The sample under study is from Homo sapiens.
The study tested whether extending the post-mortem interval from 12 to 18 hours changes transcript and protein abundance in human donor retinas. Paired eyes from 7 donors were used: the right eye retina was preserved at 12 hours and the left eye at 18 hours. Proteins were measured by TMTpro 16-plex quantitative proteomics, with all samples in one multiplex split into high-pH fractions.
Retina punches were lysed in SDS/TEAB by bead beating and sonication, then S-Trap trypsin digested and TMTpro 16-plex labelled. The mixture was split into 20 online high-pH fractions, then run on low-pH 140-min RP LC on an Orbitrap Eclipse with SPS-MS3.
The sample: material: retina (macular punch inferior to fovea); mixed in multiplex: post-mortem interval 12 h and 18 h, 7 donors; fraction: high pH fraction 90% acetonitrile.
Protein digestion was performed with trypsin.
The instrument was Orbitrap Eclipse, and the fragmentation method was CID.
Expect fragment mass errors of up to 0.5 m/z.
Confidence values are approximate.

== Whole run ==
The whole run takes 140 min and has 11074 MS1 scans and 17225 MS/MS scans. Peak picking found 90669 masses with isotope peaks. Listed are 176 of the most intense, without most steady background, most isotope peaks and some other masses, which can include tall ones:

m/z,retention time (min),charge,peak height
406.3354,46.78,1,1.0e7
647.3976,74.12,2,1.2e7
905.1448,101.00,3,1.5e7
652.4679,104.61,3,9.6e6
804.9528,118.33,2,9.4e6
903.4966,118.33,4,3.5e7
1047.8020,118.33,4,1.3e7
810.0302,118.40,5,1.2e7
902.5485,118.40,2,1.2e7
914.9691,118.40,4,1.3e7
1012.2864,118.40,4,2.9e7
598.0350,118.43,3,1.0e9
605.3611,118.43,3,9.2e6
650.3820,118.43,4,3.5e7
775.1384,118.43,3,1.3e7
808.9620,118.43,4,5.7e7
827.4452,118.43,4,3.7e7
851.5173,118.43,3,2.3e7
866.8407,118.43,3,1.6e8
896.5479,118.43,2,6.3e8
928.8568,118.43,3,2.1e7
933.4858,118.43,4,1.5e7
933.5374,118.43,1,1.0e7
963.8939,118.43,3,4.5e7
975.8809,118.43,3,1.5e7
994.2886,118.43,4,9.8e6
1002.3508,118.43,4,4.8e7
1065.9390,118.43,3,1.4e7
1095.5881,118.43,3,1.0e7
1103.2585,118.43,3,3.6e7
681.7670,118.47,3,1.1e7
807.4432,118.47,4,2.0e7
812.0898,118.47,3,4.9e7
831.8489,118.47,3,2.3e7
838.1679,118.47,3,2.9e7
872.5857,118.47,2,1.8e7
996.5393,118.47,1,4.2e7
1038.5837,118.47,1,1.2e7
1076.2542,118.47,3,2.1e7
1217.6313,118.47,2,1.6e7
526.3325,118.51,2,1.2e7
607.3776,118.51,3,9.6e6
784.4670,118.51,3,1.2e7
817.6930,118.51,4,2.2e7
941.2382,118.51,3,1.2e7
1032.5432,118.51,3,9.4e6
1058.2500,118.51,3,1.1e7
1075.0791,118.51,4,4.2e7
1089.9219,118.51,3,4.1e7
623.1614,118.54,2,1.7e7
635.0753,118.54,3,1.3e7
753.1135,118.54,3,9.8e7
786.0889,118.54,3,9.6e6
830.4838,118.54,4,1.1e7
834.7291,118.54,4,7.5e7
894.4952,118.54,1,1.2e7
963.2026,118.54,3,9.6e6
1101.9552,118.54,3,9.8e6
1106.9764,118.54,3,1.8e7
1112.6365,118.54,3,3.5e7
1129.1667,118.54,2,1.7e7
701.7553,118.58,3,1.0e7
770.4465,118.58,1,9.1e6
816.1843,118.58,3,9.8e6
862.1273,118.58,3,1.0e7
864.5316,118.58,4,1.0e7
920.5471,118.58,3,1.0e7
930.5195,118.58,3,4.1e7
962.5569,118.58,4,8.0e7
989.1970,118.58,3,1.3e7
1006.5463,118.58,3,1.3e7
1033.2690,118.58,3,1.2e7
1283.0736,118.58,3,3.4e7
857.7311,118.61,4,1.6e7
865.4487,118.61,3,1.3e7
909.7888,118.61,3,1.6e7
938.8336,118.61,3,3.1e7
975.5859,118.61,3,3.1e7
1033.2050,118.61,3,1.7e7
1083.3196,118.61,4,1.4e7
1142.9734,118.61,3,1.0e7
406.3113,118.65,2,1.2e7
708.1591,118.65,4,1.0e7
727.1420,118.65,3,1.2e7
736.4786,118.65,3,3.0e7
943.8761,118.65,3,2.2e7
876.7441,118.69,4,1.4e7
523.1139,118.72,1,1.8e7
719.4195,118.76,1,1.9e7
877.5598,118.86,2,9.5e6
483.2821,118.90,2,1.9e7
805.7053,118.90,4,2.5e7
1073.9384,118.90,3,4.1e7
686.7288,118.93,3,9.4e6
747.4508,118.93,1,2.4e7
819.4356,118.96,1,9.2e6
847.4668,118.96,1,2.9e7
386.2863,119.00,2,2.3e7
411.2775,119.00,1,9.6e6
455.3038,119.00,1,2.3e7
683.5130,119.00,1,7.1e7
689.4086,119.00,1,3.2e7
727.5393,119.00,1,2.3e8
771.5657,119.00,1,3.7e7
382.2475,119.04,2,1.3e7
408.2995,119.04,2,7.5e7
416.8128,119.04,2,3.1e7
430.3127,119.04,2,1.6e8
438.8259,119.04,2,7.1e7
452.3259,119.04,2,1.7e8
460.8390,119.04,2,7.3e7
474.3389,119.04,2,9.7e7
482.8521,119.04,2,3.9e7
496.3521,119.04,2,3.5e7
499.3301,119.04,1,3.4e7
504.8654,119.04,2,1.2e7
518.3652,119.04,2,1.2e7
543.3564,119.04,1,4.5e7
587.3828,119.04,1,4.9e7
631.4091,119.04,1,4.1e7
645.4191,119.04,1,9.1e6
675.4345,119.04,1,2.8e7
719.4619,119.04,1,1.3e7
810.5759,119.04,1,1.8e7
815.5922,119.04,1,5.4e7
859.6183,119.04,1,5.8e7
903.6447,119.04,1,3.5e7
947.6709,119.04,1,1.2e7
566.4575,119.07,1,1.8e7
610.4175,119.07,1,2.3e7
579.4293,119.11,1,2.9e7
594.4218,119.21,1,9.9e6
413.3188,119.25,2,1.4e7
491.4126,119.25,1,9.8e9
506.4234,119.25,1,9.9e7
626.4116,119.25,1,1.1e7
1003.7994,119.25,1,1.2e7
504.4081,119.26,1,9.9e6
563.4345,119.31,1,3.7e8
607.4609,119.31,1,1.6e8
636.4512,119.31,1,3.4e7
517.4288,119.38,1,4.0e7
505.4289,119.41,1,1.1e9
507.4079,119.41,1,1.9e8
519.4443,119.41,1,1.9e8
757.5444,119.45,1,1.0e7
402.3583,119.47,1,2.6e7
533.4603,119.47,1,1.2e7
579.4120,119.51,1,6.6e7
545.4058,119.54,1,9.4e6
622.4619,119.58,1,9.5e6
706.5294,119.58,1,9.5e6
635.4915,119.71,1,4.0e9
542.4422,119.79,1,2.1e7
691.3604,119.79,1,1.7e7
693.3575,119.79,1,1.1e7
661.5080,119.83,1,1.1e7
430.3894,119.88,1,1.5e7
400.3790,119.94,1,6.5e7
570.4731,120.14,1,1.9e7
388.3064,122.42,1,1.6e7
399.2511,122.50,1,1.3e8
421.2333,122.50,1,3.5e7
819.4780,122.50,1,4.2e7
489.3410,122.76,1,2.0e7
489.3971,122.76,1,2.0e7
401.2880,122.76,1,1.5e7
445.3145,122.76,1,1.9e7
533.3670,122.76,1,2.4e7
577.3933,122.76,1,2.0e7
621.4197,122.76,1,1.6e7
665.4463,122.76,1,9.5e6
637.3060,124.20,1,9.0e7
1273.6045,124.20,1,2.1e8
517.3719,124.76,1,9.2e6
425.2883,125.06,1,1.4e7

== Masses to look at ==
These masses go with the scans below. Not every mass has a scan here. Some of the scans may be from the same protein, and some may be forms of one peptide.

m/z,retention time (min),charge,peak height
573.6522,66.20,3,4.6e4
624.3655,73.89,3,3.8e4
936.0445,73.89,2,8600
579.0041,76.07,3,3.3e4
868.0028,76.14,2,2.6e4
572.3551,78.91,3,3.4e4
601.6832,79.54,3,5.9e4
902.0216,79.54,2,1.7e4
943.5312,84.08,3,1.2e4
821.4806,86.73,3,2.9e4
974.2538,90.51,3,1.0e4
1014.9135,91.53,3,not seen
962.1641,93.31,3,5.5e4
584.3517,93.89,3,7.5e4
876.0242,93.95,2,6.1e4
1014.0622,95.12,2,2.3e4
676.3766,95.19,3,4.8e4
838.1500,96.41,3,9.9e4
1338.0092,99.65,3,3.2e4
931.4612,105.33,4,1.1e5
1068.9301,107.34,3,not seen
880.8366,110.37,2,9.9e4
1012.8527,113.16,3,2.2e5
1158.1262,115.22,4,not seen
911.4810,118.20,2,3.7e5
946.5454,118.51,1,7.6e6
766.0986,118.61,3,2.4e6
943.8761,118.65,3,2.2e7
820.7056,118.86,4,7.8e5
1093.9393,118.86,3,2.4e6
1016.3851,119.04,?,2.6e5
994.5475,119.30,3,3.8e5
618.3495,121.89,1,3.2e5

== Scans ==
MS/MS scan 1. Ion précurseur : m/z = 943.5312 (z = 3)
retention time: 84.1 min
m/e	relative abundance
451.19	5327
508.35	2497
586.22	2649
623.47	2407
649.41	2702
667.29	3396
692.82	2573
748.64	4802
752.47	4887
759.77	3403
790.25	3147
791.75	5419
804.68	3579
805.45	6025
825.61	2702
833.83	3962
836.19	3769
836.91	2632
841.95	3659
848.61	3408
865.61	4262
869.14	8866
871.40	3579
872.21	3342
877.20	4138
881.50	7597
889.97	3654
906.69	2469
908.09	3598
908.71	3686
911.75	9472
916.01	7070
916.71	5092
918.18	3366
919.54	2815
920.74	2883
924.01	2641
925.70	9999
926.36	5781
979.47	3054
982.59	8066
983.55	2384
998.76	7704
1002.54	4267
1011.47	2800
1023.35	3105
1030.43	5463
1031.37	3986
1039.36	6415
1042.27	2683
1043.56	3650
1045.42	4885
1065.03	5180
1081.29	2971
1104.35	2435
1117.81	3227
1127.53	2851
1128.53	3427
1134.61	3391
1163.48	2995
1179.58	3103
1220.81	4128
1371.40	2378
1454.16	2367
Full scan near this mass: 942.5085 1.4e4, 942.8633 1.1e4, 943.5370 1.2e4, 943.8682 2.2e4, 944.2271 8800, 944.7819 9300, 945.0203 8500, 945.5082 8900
Putative IDs:
- [TMTpro]-GHLDNISNNLLIGAINIEN[Deamidated]GK[TMTpro] (confident, 99%)
From: Aconitate hydratase, mitochondrial (ACO2, Q99798)
Fragment annotation: y(1) 451.19, y(2) 508.35, y(3) 623.47, y(4) 752.47, y(5) 865.61, y(6) 979.47, y(8) 1163.48, y(9) 1220.81, y(10)²⁺ 667.29, b(11)²⁺ 748.64, b(12)²⁺ 805.45, b(13)²⁺ 833.83, b(14)²⁺ 869.14, b(15)²⁺ 925.70, b(16)²⁺ 982.59, b(17)²⁺ 1039.36

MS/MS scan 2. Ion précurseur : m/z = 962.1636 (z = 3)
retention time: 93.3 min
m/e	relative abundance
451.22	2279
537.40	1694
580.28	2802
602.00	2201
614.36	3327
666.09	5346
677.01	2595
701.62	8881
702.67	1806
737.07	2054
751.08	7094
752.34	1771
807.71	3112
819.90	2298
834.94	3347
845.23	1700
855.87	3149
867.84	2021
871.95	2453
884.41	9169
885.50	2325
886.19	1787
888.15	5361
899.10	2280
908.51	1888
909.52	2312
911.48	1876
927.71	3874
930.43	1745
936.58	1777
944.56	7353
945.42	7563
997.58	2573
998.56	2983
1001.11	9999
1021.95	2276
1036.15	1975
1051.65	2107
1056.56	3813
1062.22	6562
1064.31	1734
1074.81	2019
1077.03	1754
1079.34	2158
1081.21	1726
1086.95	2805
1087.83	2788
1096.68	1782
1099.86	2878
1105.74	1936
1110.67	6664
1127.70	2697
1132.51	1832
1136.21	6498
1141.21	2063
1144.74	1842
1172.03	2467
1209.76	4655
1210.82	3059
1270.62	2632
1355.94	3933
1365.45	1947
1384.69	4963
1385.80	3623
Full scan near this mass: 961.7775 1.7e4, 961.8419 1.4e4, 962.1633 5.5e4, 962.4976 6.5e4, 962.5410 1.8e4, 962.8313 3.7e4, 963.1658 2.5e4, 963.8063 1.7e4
Putative IDs:
- [TMTpro]-LINYHQEQAVNC[Carbamidomethyl]LLGNVFYER (confident, 99%)
From: Glycogen debranching enzyme (AGL, P35573)
Fragment annotation: y(4) 614.36, y(7) 884.41, y(8) 997.58, y(9) 1110.67, y(10) 1270.62, y(11) 1384.69, b(5) 945.42, b(6)²⁺ 537.40, b(7)²⁺ 602.00, b(8)²⁺ 666.09, b(9)²⁺ 701.62, b(10)²⁺ 751.08, b(11)²⁺ 807.71, b(12)²⁺ 888.15, b(13)²⁺ 944.56, b(14)²⁺ 1001.11, b(17)²⁺ 1136.21, b(18)²⁺ 1209.76, b(20)²⁺ 1355.94, b(6)-NH3 1056.56, y(7) M+1 885.50, y(11) M+1 1385.80

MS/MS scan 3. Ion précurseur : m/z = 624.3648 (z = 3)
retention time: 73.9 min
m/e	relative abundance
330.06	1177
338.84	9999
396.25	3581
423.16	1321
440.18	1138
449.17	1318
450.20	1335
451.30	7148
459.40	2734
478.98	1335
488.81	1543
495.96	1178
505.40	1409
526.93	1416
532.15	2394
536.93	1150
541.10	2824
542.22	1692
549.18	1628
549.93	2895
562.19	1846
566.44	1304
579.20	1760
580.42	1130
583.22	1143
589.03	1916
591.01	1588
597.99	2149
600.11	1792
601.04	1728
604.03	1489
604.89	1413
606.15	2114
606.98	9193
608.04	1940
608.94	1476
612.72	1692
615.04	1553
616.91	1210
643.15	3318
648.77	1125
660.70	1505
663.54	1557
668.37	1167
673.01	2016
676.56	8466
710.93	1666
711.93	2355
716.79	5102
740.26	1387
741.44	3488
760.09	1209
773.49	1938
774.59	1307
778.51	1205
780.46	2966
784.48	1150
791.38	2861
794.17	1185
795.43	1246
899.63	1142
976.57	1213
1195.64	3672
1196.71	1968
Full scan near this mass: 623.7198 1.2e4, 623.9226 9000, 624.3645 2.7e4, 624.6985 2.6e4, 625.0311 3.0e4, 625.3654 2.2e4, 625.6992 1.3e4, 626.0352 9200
Putative IDs:
- [TMTpro]-IELLGSYDPQK[TMTpro] (fairly confident, 85%)
Fragment annotation: y(1) 451.30, y(3) 676.56, y(3)²⁺ 338.84, y(4) 791.38, y(4)²⁺ 396.25, y(7)²⁺ 549.93, b(4) 773.49, b(6)²⁺ 459.40, b(8) 1195.64, b(10)²⁺ 710.93, b(8) M+1 1196.71

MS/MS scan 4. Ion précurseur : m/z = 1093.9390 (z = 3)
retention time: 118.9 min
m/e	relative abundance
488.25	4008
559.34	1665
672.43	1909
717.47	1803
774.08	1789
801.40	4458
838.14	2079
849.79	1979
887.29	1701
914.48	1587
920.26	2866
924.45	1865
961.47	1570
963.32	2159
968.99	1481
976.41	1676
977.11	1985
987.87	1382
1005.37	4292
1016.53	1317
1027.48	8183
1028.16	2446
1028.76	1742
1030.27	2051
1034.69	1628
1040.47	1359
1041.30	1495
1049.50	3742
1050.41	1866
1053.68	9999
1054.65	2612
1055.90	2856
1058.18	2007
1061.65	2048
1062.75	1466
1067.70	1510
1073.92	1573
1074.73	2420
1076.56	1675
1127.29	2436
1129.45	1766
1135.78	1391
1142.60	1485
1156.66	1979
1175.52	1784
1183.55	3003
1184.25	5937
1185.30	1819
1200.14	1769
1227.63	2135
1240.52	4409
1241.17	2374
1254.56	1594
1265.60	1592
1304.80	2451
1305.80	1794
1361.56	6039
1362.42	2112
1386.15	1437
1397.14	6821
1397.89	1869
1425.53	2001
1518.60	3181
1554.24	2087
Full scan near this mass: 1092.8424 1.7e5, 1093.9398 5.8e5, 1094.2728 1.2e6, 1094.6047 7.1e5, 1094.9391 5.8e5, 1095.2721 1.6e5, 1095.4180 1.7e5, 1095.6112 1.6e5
Putative IDs:
- [TMTpro]-IGVGAPVYMAAVLEYLTAEILELAGNAAR (fairly confident, 90%)
From: Core histone macro-H2A.1 (MACROH2A1, O75367)
Fragment annotation: y(5) 488.25, y(6) 559.34, y(7) 672.43, y(8) 801.40, y(9) 914.48, y(10) 1027.48, y(11) 1156.66, y(12) 1227.63, y(17)²⁺ 924.45, y(23)²⁺ 1241.17, b(8) 1061.65, b(15)²⁺ 920.26, b(16)²⁺ 976.41, b(19)²⁺ 1127.29, b(20)²⁺ 1183.55, b(21)²⁺ 1240.52, b(22)²⁺ 1304.80, b(23)²⁺ 1361.56, b(24)²⁺ 1397.14, b(25)²⁺ 1425.53, b(18)-H2O²⁺ 1053.68

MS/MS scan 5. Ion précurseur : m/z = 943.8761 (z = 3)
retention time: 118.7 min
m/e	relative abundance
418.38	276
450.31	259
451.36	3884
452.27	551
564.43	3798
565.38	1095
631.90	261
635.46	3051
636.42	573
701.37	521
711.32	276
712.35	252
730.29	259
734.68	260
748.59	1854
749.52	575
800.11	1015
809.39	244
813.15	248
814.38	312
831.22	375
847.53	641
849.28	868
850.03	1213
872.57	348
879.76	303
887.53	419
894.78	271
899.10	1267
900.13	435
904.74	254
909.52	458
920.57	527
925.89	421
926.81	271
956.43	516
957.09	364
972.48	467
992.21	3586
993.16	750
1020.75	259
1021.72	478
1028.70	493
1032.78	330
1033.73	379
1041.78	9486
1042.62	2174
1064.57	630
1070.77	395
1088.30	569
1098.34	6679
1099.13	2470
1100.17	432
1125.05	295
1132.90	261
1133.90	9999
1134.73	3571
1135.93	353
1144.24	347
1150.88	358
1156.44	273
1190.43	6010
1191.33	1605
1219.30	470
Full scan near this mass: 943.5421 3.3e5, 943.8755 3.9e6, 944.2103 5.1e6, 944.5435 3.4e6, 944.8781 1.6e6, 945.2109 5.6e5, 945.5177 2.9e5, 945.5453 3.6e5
Putative IDs:
- [TMTpro]-IIGINGDFFAN[Deamidated]MVVDAVLAIK[TMTpro] (tentative, 55%)
- [TMTpro]-IIGIN[Deamidated]GDFFANMVVDAVLAIK[TMTpro] (doubtful, 20%)
Too few site-determining ions to place the modification firmly.
From: T-complex protein 1 subunit alpha (TCP1, P17987), if the peptide is right
Fragment annotation, taking the likeliest candidate: y(1) 451.36, y(2) 564.43, y(3) 635.46, y(4) 748.59, y(5) 847.53, y(7) 1033.73, y(8) 1132.90, b(1) 418.38, b(6) 872.57, b(12)²⁺ 800.11, b(13)²⁺ 849.28, b(14)²⁺ 899.10, b(16)²⁺ 992.21, b(17)²⁺ 1041.78, b(18)²⁺ 1098.34, b(19)²⁺ 1133.90, b(20)²⁺ 1190.43, y(1) M+1 452.27, y(2) M+1 565.38, y(3) M+1 636.42, y(4) M+1 749.52

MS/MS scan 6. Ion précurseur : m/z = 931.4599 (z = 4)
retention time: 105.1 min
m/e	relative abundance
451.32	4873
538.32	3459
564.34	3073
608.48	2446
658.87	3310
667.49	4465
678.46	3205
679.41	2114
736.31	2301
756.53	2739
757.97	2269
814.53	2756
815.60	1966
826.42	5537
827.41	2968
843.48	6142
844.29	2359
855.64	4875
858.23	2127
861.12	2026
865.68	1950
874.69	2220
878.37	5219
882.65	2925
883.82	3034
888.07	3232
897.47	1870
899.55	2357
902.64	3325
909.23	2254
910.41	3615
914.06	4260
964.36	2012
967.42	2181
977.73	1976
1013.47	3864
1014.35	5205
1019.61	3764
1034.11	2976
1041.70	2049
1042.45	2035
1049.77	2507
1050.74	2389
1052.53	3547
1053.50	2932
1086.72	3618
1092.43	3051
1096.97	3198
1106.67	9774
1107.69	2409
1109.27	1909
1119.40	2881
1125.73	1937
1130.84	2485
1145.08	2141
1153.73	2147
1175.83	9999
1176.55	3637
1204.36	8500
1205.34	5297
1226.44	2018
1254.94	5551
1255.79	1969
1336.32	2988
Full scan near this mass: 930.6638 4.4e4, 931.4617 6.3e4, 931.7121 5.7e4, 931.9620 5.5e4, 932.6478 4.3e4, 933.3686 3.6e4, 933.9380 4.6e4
Putative IDs:
- [TMTpro]-TIC[Carbamidomethyl]FPEYTGPNTYEDAAAYIQAQFESK[TMTpro] (confident, 99%)
From: Guanine nucleotide-binding protein G(o) subunit alpha (GNAO1, P09471)
Fragment annotation: y(1) 451.32, y(2) 538.32, y(3) 667.49, y(4) 814.53, y(6) 1013.47, y(15)²⁺ 1019.61, y(18)²⁺ 1175.83, y(19)²⁺ 1204.36, y(20)²⁺ 1254.94, y(21)²⁺ 1336.32, b(4) 826.42, b(6) 1052.53, b(7)²⁺ 608.48, b(18)²⁺ 1153.73, b(4) M+1 827.41, b(6) M+1 1053.50

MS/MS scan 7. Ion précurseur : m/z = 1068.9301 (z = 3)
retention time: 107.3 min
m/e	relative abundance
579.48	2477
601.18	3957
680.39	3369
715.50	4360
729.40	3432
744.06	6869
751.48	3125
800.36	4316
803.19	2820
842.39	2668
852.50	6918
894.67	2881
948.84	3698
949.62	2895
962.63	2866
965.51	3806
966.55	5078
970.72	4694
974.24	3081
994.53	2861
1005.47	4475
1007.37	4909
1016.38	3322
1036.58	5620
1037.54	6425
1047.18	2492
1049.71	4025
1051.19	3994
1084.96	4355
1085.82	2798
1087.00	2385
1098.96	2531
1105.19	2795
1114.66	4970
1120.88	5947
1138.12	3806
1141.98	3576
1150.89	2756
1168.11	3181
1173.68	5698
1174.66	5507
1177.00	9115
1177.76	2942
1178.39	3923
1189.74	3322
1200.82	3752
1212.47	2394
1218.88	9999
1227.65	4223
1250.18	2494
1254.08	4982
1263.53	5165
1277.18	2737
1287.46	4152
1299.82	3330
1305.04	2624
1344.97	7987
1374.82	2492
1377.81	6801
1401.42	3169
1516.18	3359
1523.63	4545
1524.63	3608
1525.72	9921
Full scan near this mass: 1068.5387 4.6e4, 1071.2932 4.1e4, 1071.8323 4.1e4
Putative IDs:
- [TMTpro]-VIHDN[Deamidated]FGIVEGLMTTVHAITATQK[TMTpro] (leaning, 75%)
From: Glyceraldehyde-3-phosphate dehydrogenase (GAPDH, P04406), if the peptide is right
Fragment annotation: y(2) 579.48, y(3) 680.39, y(4) 751.48, y(5) 852.50, y(6) 965.51, y(7) 1036.58, y(8) 1173.68, y(12)²⁺ 803.19, y(20)²⁺ 1218.88, y(22)²⁺ 1344.97, y(23)²⁺ 1401.42, b(10)²⁺ 715.50, b(11)²⁺ 744.06, b(12)²⁺ 800.36, b(17)²⁺ 1084.96, b(18)²⁺ 1120.88, b(19)²⁺ 1177.00, b(20)²⁺ 1227.65, b(21)²⁺ 1263.53, b(23)²⁺ 1377.81, b(22)-H2O²⁺ or b(22)-NH3²⁺ 1305.04

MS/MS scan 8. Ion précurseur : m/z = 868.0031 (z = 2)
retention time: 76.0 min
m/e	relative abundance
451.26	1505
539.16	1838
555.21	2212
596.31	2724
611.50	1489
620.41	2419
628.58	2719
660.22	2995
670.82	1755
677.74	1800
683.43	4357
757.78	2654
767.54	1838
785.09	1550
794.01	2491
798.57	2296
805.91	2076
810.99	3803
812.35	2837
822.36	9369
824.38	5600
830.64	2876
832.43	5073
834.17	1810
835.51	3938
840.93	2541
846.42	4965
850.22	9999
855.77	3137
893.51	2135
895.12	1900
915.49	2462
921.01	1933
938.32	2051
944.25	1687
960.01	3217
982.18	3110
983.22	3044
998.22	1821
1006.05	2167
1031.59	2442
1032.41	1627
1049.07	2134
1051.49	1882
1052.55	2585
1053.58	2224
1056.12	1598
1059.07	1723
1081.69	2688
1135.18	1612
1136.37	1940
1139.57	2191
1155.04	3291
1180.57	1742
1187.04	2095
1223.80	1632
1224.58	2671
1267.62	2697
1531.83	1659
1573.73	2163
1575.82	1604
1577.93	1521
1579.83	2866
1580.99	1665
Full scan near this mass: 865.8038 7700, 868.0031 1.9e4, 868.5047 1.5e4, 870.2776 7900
Putative IDs:
- [TMTpro]-YSVGLLDMTK[TMTpro] (fairly confident, 90%)
From: Rod cGMP-specific 3',5'-cyclic phosphodiesterase subunit beta (PDE6B, P35913) (or a close relative)
Fragment annotation: y(1) 451.26, y(3) 683.43, y(4) 798.57, y(7) 1081.69, y(8) 1180.57, y(9) 1267.62, b(2) 555.21, b(5) 824.38, b(7) 1052.55, y(5)-H2O 893.51

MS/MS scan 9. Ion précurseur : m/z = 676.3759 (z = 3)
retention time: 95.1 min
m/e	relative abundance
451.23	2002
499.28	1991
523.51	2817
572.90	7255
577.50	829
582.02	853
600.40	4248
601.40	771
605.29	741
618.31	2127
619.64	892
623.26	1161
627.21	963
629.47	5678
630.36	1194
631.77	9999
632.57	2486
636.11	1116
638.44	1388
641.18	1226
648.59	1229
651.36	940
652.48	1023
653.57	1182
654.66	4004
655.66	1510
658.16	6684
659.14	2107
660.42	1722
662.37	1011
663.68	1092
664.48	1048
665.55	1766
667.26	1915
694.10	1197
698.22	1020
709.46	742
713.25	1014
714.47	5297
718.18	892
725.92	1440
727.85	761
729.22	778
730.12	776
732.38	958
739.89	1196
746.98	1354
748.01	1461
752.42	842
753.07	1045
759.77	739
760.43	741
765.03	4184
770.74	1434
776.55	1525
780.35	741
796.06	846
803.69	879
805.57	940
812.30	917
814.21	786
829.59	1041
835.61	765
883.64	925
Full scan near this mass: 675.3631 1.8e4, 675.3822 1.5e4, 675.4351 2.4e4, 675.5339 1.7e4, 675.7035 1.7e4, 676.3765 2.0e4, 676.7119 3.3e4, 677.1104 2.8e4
Putative IDs:
- [TMTpro]-SDFYDIVLVATPLNR (fairly confident, 90%)
From: Prenylcysteine oxidase 1 (PCYOX1, Q9UHG3)
Fragment annotation: y(5) 600.40, y(8) 883.64, b(3) 654.66, b(7)²⁺ 572.90, b(8)²⁺ 629.47, b(10)²⁺ 714.47, b(11)²⁺ 765.03, y(5) M+1 601.40, b(3) M+1 655.66

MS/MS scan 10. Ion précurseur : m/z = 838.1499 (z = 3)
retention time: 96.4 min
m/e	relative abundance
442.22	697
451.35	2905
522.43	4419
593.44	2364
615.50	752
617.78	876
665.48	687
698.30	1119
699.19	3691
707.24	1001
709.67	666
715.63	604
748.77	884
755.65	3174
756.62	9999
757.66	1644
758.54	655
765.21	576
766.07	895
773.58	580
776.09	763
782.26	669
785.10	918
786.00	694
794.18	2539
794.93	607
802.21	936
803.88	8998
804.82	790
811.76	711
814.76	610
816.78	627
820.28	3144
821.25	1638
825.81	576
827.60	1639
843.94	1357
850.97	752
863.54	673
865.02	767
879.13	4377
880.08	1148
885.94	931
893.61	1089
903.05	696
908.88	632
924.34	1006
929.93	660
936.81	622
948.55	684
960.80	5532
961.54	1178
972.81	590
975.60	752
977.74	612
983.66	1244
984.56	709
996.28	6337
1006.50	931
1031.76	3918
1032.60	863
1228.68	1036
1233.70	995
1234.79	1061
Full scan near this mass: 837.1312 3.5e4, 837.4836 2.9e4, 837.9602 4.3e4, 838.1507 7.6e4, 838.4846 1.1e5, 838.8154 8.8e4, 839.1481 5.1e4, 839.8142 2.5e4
Putative IDs:
- [TMTpro]-GFSYLVTGVTTVGVAYAAK[TMTpro] (fairly confident, 90%)
From: Putative cytochrome b-c1 complex subunit Rieske-like protein 1 (UQCRFS1P1, P0C7P4) (or a close relative)
Fragment annotation: y(1) 451.35, y(2) 522.43, y(3) 593.44, y(5) 827.60, y(7) 983.66, b(9) 1228.68, b(10)²⁺ 665.48, b(13)²⁺ 794.18, b(14)²⁺ 843.94, b(15)²⁺ 879.13, b(16)²⁺ 960.80, b(17)²⁺ 996.28, b(18)²⁺ 1031.76, b(11)-H2O²⁺ 707.24, b(13)-H2O²⁺ 785.10, y(4) or b(12)-H2O²⁺ 756.62, y(7) M+1 984.56

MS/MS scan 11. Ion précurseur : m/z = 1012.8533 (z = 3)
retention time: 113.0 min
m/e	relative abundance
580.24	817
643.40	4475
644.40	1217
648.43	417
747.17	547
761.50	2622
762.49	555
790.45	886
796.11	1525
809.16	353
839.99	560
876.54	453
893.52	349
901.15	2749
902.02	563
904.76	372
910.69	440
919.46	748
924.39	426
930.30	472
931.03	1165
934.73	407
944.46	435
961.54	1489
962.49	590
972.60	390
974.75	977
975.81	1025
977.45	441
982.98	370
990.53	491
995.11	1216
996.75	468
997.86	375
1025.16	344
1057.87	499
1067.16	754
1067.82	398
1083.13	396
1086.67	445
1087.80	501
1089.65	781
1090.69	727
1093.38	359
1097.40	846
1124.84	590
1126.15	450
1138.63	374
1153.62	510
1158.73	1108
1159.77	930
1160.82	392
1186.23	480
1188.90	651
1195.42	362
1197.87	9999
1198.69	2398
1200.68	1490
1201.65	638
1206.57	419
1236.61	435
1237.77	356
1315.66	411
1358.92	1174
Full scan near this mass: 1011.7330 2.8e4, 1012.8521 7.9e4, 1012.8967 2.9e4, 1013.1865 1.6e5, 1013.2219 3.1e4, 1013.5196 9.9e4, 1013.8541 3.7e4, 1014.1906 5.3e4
Putative IDs:
- [TMTpro]-DDLLPDLNPVEQFFQGNFPGSVQR (fairly confident, 90%)
From: Retinal-specific phospholipid-transporting ATPase ABCA4 (ABCA4, P78363)
Fragment annotation: y(6) 643.40, y(7) 790.45, y(9) 961.54, y(10) 1089.65, y(11) 1236.61, y(17)²⁺ 975.81, y(20)²⁺ 1138.63, b(3) 648.43, b(4) 761.50, b(7) 1086.67, b(8) 1200.68, b(13)²⁺ 901.15, b(14)²⁺ 974.75, b(16)²⁺ 1067.16, b(18)²⁺ 1197.87, y(9)-NH3 944.46, b(22)-H2O²⁺ 1358.92, y(6) M+1 644.40, b(4) M+1 762.49, y(9) M+1 962.49, b(8) M+1 1201.65, y(11) M+1 1237.77

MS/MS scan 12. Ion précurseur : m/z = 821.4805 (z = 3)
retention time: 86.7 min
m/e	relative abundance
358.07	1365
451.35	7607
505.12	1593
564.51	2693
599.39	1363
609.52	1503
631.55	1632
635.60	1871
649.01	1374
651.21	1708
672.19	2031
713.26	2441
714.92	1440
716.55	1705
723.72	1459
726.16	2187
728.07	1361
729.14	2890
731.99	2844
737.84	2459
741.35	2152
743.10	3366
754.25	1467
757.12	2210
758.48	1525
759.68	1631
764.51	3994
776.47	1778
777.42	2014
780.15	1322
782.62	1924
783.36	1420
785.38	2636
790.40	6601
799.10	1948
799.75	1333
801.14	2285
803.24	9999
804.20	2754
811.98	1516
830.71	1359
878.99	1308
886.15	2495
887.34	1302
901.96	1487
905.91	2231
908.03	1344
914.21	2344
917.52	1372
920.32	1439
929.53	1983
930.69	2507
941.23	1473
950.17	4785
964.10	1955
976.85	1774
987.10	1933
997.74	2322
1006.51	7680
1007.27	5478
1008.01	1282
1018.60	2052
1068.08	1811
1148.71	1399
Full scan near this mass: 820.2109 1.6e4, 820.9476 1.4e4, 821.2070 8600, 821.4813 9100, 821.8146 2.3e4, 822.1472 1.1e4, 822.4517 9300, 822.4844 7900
Putative IDs:
- [TMTpro]-ALNALNNLSVNVENQIK[TMTpro] (fairly confident, 90%)
From: Armadillo repeat-containing protein 10 (ARMC10, Q8N2F6)
Fragment annotation: y(1) 451.35, y(2) 564.51, y(7) 1148.71, y(14)²⁺ 930.69, b(11)²⁺ 714.92, b(12)²⁺ 764.51, b(15)²⁺ 950.17, b(16)²⁺ 1006.51, y(5)-H2O 917.52, b(14)²⁺ or y(13)-H2O²⁺ 886.15

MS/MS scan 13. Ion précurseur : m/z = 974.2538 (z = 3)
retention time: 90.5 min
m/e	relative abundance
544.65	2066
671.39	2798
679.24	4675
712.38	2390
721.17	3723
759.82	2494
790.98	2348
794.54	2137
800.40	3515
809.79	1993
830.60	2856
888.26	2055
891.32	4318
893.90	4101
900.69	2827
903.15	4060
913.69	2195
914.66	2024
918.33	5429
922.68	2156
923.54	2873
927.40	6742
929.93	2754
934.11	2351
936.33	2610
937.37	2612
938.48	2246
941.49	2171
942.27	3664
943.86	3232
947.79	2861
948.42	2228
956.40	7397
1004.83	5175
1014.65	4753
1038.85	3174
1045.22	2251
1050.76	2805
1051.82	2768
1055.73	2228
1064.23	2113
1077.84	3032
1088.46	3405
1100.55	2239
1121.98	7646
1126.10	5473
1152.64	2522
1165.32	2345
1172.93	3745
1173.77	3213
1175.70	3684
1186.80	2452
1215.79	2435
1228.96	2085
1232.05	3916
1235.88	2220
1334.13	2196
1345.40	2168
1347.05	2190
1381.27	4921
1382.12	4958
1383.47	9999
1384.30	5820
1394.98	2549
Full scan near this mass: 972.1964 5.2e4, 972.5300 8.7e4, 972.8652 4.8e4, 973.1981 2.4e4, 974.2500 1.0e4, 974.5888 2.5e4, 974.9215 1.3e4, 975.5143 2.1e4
Putative IDs:
- [TMTpro]-PGIVELPTLEELK[TMTpro]VDEVK[TMTpro] (confident, 99%)
From: NADH dehydrogenase [ubiquinone] 1 alpha subcomplex subunit 8 (NDUFA8, P51970)
Fragment annotation: y(3) 679.24, y(4) 794.54, y(11)²⁺ 956.40, y(12)²⁺ 1004.83, y(14)²⁺ 1126.10, y(16)²⁺ 1232.05, b(4) 671.39, b(5) 800.40, b(6) 913.69, b(13)²⁺ 1014.65, b(14)²⁺ 1064.23, b(15)²⁺ 1121.98, b(17)²⁺ 1235.88

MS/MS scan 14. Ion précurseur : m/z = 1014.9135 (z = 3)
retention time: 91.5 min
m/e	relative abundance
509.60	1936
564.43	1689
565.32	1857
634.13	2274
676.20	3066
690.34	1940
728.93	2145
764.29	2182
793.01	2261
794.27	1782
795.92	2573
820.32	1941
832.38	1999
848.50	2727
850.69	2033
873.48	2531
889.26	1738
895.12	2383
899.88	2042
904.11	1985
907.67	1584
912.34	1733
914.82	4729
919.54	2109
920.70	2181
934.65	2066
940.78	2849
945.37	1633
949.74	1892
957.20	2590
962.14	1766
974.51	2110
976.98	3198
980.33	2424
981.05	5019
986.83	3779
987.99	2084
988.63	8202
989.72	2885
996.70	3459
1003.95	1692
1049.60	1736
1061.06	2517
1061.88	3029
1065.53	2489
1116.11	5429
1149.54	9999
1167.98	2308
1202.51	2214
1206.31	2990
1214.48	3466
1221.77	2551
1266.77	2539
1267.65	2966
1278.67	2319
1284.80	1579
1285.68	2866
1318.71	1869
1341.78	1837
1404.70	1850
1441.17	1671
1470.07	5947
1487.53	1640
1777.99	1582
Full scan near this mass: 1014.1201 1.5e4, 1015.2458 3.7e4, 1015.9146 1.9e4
Putative IDs:
- [TMTpro]-ELQEALPEAPAPLLPHITATSLLGTR (fairly confident, 90%)
From: Bcl-2-like protein 13 (BCL2L13, Q9BXK5)
Fragment annotation: y(9) 919.54, y(12) 1266.77, y(12)²⁺ 634.13, y(13)²⁺ 690.34, y(15)²⁺ 795.92, y(18)²⁺ 914.82, b(6) 988.63, b(8) 1214.48, b(9) 1285.68, b(13)²⁺ 832.38, b(14)²⁺ 889.26, b(9)-H2O 1267.65, b(6) M+1 989.72

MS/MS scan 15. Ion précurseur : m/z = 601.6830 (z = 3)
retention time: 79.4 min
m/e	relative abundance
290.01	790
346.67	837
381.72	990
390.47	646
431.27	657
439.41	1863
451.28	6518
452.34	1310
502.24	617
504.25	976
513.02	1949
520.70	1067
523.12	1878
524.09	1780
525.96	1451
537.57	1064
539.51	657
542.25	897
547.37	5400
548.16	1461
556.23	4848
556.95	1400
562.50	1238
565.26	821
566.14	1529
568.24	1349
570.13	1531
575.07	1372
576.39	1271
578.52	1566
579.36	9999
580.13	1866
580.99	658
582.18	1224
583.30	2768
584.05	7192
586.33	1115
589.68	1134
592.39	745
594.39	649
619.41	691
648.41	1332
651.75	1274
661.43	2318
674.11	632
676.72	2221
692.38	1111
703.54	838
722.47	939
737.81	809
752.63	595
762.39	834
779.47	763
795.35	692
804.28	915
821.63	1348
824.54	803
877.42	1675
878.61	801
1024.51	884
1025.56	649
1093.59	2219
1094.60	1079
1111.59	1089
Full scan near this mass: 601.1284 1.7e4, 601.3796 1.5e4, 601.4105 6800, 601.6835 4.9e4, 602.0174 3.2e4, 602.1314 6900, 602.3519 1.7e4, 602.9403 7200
Putative IDs:
- [TMTpro]-IAC[Carbamidomethyl]LDFSLQK[TMTpro] (confident, 99%)
From: T-complex protein 1 subunit alpha (TCP1, P17987)
Fragment annotation: y(1) 451.28, y(2) 579.36, y(3) 692.38, y(3)²⁺ 346.67, y(4) 779.47, b(4) 762.39, b(5) 877.42, b(5)²⁺ 439.41, b(6) 1024.51, b(7) 1111.59, b(7)²⁺ 556.23, b(9)²⁺ 676.72, b(7)-H2O²⁺ 547.37, y(1) M+1 452.34, b(5) M+1 878.61, b(6) M+1 1025.56

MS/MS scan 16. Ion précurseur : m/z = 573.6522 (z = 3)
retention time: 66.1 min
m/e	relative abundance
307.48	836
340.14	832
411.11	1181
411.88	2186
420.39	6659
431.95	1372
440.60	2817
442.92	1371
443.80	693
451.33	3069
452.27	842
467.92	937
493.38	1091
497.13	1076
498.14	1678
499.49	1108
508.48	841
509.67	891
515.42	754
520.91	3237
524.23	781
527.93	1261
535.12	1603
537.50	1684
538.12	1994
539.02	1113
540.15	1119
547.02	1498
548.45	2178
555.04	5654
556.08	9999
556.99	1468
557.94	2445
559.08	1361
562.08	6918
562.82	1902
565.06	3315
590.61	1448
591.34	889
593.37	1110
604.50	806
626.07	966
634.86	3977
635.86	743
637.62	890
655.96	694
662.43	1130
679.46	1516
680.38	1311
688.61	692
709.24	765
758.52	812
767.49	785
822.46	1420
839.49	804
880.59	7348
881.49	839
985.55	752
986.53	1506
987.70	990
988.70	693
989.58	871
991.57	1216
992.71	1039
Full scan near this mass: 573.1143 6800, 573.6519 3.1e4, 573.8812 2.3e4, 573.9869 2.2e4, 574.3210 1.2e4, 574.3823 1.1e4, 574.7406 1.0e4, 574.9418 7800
Putative IDs:
- [TMTpro]-LFDSIC[Carbamidomethyl]NNK[TMTpro] (confident, 99%)
From: Guanine nucleotide-binding protein G(o) subunit alpha (GNAO1, P09471) (or a close relative)
Fragment annotation: y(1) 451.33, y(3) 679.46, y(4) 839.49, y(4)²⁺ 420.39, b(4) 767.49, b(5) 880.59, b(8)²⁺ 634.86, b(5)-H2O²⁺ 431.95, b(3)-H2O or y(3)-NH3 662.43, y(1) M+1 452.27, b(5) M+1 881.49

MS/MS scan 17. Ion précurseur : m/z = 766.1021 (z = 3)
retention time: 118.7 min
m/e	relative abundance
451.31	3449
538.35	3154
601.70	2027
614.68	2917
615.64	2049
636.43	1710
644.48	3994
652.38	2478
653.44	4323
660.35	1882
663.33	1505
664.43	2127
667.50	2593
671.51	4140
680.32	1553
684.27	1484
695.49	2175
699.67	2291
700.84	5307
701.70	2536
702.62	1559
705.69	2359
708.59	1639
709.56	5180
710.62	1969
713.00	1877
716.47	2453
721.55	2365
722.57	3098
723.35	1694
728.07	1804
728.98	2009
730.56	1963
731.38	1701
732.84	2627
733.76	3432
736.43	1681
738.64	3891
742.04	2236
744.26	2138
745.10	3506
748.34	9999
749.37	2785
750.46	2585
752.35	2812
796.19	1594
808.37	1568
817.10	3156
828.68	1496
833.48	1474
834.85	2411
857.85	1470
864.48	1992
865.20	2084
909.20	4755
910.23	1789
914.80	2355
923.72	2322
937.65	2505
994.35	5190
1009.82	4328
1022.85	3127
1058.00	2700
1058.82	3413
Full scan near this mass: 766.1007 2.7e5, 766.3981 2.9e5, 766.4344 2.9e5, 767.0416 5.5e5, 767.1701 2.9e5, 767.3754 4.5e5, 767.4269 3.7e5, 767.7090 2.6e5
Putative IDs:
- [TMTpro]-AGSVPSLAAGLLFGSLAGLGAY (tentative, 60%)
From: Transmembrane protein 14C (TMEM14C, Q9P0S9), if the peptide is right
Fragment annotation: y(7) 664.43, y(9) 808.37, b(5) 716.47, b(12)²⁺ 671.51, b(13)²⁺ 745.10, b(15)²⁺ 817.10, b(17)²⁺ 909.20, b(18)²⁺ 937.65, b(19)²⁺ 994.35, b(20)²⁺ 1022.85

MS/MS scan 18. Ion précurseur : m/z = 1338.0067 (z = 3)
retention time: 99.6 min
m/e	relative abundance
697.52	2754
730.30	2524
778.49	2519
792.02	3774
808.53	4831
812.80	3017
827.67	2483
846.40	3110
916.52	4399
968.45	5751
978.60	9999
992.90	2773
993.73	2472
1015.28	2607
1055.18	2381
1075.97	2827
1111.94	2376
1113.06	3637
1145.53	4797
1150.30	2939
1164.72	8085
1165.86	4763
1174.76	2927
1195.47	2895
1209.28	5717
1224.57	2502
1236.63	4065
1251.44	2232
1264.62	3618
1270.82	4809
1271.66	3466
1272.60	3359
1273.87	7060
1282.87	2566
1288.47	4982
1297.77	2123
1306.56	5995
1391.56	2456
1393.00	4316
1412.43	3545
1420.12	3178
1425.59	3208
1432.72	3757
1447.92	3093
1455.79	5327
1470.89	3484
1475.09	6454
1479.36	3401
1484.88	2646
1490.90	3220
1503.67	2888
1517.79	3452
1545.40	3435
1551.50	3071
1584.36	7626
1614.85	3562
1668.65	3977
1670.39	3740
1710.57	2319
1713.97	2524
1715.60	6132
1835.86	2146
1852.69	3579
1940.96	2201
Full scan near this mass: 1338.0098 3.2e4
Putative IDs:
- [TMTpro]-VNYGQSTDINAFVGAVSLSC[Carbamidomethyl]SDSGLWAVEGGNK[TMTpro] picked at isotope +1 (leaning, 65%)
- [TMTpro]-VNYGQSTDIN[Deamidated]AFVGAVSLSC[Carbamidomethyl]SDSGLWAVEGGNK[TMTpro] (doubtful, 10%)
- [TMTpro]-VN[Deamidated]YGQSTDINAFVGAVSLSC[Carbamidomethyl]SDSGLWAVEGGNK[TMTpro] (doubtful, 10%)
The extra dalton could be deamidation or an isotope peak.
From: Prenylcysteine oxidase 1 (PCYOX1, Q9UHG3)
Fragment annotation, taking the likeliest candidate: y(5) 808.53, y(7) 978.60, y(8) 1164.72, y(16)²⁺ 992.90, y(26)²⁺ 1479.36, b(9) 1282.87, b(12) 1614.85, b(13) 1713.97, b(16) 1940.96, y(8) M+1 1165.86

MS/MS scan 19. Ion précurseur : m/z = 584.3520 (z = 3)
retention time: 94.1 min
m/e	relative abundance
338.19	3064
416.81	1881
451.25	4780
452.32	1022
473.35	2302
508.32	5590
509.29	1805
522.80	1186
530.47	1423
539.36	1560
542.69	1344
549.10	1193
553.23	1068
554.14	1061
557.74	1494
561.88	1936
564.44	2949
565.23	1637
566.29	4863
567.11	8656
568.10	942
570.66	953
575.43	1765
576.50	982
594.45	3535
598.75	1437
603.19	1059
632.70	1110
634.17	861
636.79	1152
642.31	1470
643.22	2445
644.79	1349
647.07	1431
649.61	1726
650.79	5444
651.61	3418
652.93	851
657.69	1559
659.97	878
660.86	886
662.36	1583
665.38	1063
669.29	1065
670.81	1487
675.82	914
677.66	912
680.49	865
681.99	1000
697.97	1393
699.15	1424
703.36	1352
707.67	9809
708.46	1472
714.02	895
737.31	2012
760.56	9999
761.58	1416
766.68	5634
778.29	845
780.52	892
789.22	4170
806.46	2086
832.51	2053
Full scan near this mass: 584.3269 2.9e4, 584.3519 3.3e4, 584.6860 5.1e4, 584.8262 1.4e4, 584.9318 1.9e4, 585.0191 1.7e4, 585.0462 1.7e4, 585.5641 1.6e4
Putative IDs:
- [TMTpro]-LTLAELNQILYR (fairly confident, 90%)
From: Glycogen debranching enzyme (AGL, P35573)
Fragment annotation: y(2) 338.19, y(3) 451.25, y(4) 564.44, y(6) 806.46, b(5) 832.51, b(6)²⁺ 473.35, b(7)²⁺ 530.47, b(8)²⁺ 594.45, b(9)²⁺ 650.79, b(10)²⁺ 707.67, b(11)²⁺ 789.22, y(3) M+1 452.32

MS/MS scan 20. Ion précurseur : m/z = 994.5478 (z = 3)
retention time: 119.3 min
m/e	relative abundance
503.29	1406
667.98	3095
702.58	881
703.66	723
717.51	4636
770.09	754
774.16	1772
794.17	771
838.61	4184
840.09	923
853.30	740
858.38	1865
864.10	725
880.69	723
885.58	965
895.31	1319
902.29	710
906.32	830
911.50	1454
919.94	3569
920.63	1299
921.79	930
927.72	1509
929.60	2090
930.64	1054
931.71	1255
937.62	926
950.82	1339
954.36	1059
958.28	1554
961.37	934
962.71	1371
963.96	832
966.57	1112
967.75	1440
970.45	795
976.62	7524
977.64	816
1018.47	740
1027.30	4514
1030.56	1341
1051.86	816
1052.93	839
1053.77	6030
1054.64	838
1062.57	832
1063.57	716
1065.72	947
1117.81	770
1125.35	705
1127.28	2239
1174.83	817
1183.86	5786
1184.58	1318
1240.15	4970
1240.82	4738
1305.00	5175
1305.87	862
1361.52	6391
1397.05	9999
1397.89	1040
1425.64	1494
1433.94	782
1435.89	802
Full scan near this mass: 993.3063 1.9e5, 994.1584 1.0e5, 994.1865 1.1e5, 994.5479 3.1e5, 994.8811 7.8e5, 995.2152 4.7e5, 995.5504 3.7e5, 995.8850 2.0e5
Compared with scan 4, the neutral mass is about 298.17 Da lighter. Shared peaks include that scan's b(16)²⁺, b(19)²⁺, b(20)²⁺, b(21)²⁺, b(22)²⁺, b(23)²⁺, b(24)²⁺ and b(25)²⁺. Shifted by that mass: that scan's y(8) to 503.29 (y(5) here), y(11) to 858.38 (y(8) here), y(12) to 929.60 (y(9) here).
Putative IDs:
- [TMTpro]-IGVGAPVYMAAVLEYLTAEILELAGN (fairly confident, 90%)
From: Core histone macro-H2A.1 (MACROH2A1, O75367)
Fragment annotation: y(5) 503.29, y(8) 858.38, y(9) 929.60, y(10) 1030.56, y(13) 1435.89, b(5) 702.58, b(11)²⁺ 667.98, b(12) 1433.94, b(12)²⁺ 717.51, b(13)²⁺ 774.16, b(14)²⁺ 838.61, b(15)²⁺ 919.94, b(16)²⁺ 976.62, b(17)²⁺ 1027.30, b(18)²⁺ 1062.57, b(19)²⁺ 1127.28, b(20)²⁺ 1183.86, b(21)²⁺ 1240.15, b(22)²⁺ 1305.00, b(23)²⁺ 1361.52, b(24)²⁺ 1397.05, b(25)²⁺ 1425.64, b(7)-H2O 880.69, b(16)-H2O²⁺ 967.75, b(18)-H2O²⁺ 1053.77, b(20)-H2O²⁺ or b(9)-H2O 1174.83, y(9) M+1 930.64

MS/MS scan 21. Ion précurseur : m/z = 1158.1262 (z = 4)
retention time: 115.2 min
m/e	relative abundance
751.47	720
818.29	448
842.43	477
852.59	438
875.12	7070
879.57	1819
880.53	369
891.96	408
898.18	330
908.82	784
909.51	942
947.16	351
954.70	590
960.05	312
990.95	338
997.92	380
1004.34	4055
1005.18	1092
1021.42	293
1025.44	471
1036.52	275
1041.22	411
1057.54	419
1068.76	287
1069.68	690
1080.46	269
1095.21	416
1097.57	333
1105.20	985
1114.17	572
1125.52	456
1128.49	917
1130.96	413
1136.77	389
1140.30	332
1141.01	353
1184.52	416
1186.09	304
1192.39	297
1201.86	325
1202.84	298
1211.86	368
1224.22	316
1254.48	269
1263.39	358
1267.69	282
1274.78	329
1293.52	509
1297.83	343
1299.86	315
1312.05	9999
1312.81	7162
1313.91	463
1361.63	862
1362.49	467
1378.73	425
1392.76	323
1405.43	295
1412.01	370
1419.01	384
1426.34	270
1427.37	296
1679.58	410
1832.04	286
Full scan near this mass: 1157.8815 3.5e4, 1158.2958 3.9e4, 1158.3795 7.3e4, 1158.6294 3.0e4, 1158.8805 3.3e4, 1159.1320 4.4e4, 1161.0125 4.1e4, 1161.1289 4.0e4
Putative IDs:
- [TMTpro]-LFSVQPDSVLEDC[Carbamidomethyl]LVPPDSEIVFPLDIGVVGHVAQTK[TMTpro] picked at isotope +1 (tentative, 45%)
From: Rod cGMP-specific 3',5'-cyclic phosphodiesterase subunit beta (PDE6B, P35913), if the peptide is right
Fragment annotation: y(10) 1299.86, y(21)²⁺ 1263.39, y(22)²⁺ 1312.05, y(22)³⁺ 875.12, y(23)²⁺ 1361.63, b(5) 879.57, b(15)²⁺ 1004.34, b(5) M+1 880.53

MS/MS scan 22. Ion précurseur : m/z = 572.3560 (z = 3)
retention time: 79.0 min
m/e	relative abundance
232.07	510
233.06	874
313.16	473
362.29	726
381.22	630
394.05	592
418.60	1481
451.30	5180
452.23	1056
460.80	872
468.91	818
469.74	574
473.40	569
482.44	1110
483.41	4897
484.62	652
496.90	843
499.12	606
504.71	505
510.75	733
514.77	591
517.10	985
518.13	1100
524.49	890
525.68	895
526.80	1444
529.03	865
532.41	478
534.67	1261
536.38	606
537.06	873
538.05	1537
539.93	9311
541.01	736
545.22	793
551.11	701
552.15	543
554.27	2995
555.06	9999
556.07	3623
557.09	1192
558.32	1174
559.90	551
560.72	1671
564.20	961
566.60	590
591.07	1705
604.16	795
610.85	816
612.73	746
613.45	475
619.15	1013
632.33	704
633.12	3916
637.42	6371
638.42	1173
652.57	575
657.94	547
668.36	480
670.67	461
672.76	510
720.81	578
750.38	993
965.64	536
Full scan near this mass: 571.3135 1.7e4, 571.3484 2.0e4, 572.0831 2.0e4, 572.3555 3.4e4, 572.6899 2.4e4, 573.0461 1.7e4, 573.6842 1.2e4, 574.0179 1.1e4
Putative IDs:
- [TMTpro]-HLPALELWK[TMTpro] (confident, 99%)
From: Rhodopsin kinase GRK1 (GRK1, Q15835)
Fragment annotation: y(1) 451.30, y(3) 750.38, y(5)²⁺ 496.90, y(6)²⁺ 532.41, b(2) 555.06, b(4)²⁺ 362.29, b(5)²⁺ 418.60, b(6) 965.64, b(6)²⁺ 483.41, b(7)²⁺ 539.93, b(8)²⁺ 633.12, y(2) or y(8)²⁺ 637.42, y(1) M+1 452.23, b(2) M+1 556.07

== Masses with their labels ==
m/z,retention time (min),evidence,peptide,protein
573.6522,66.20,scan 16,[TMTpro]-LFDSIC[Carbamidomethyl]NNK[TMTpro],GNAO1 (or a close relative)
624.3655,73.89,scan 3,[TMTpro]-IELLGSYDPQK[TMTpro],-
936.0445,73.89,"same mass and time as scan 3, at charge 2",[TMTpro]-IELLGSYDPQK[TMTpro],-
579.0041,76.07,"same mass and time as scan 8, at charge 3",[TMTpro]-YSVGLLDMTK[TMTpro],PDE6B (or a close relative)
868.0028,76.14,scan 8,[TMTpro]-YSVGLLDMTK[TMTpro],PDE6B (or a close relative)
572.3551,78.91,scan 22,[TMTpro]-HLPALELWK[TMTpro],GRK1
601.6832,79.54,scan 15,[TMTpro]-IAC[Carbamidomethyl]LDFSLQK[TMTpro],TCP1
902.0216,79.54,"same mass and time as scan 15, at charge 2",[TMTpro]-IAC[Carbamidomethyl]LDFSLQK[TMTpro],TCP1
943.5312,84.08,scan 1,[TMTpro]-GHLDNISNNLLIGAINIEN[Deamidated]GK[TMTpro],ACO2
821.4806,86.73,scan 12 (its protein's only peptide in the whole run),[TMTpro]-ALNALNNLSVNVENQIK[TMTpro],ARMC10 (rests on one peptide)
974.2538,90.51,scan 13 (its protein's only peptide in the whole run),[TMTpro]-PGIVELPTLEELK[TMTpro]VDEVK[TMTpro],NDUFA8 (rests on one peptide)
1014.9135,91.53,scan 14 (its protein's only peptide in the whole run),[TMTpro]-ELQEALPEAPAPLLPHITATSLLGTR,BCL2L13 (rests on one peptide)
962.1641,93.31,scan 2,[TMTpro]-LINYHQEQAVNC[Carbamidomethyl]LLGNVFYER,AGL
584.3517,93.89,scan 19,[TMTpro]-LTLAELNQILYR,AGL
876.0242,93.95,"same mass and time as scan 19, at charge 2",[TMTpro]-LTLAELNQILYR,AGL
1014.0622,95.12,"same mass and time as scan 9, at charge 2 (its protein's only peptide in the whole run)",[TMTpro]-SDFYDIVLVATPLNR,PCYOX1 (rests on one peptide)
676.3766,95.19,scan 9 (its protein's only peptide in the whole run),[TMTpro]-SDFYDIVLVATPLNR,PCYOX1 (rests on one peptide)
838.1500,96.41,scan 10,[TMTpro]-GFSYLVTGVTTVGVAYAAK[TMTpro],UQCRFS1P1 (or a close relative)
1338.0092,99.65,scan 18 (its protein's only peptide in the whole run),[TMTpro]-VNYGQSTDINAFVGAVSLSC[Carbamidomethyl]SDSGLWAVEGGNK[TMTpro] picked at isotope +1 (uncertain),PCYOX1 (rests on one peptide)
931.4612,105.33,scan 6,[TMTpro]-TIC[Carbamidomethyl]FPEYTGPNTYEDAAAYIQAQFESK[TMTpro],GNAO1
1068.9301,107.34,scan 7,[TMTpro]-VIHDN[Deamidated]FGIVEGLMTTVHAITATQK[TMTpro] (uncertain),"GAPDH, if the peptide is right"
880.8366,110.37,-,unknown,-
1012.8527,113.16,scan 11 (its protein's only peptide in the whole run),[TMTpro]-DDLLPDLNPVEQFFQGNFPGSVQR,ABCA4 (rests on one peptide)
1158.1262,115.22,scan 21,[TMTpro]-LFSVQPDSVLEDC[Carbamidomethyl]LVPPDSEIVFPLDIGVVGHVAQTK[TMTpro] picked at isotope +1 (only a guess),"PDE6B, if the peptide is right"
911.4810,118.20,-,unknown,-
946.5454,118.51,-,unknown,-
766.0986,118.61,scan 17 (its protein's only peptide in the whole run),[TMTpro]-AGSVPSLAAGLLFGSLAGLGAY (uncertain),"TMEM14C, if the peptide is right (rests on one peptide)"
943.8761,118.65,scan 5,[TMTpro]-IIGINGDFFAN[Deamidated]MVVDAVLAIK[TMTpro] (uncertain),"TCP1, if the peptide is right"
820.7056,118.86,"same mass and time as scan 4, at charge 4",[TMTpro]-IGVGAPVYMAAVLEYLTAEILELAGNAAR,MACROH2A1
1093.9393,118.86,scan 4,[TMTpro]-IGVGAPVYMAAVLEYLTAEILELAGNAAR,MACROH2A1
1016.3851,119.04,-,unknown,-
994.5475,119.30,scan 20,[TMTpro]-IGVGAPVYMAAVLEYLTAEILELAGN,MACROH2A1
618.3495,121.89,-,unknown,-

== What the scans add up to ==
- Scans 2 and 19: 2 peptides of Glycogen debranching enzyme (AGL, P35573). These scans cover residues 388-408 and 899-910 of its 1532 residues.
- Scans 4 and 20: 2 peptides of Core histone macro-H2A.1 (MACROH2A1, O75367). These scans cover residues 41-69 of its 369 residues.
- Scans 6 and 16: 2 peptides of Guanine nucleotide-binding protein G(o) subunit alpha (GNAO1, P09471). These scans cover residues 250-258 and 285-311 of its 354 residues. 1 of the peptides could also come from a close relative.
- Scans 9 and 18: 2 peptides of Prenylcysteine oxidase 1 (PCYOX1, Q9UHG3). These scans cover residues 223-255 and 305-319 of its 505 residues.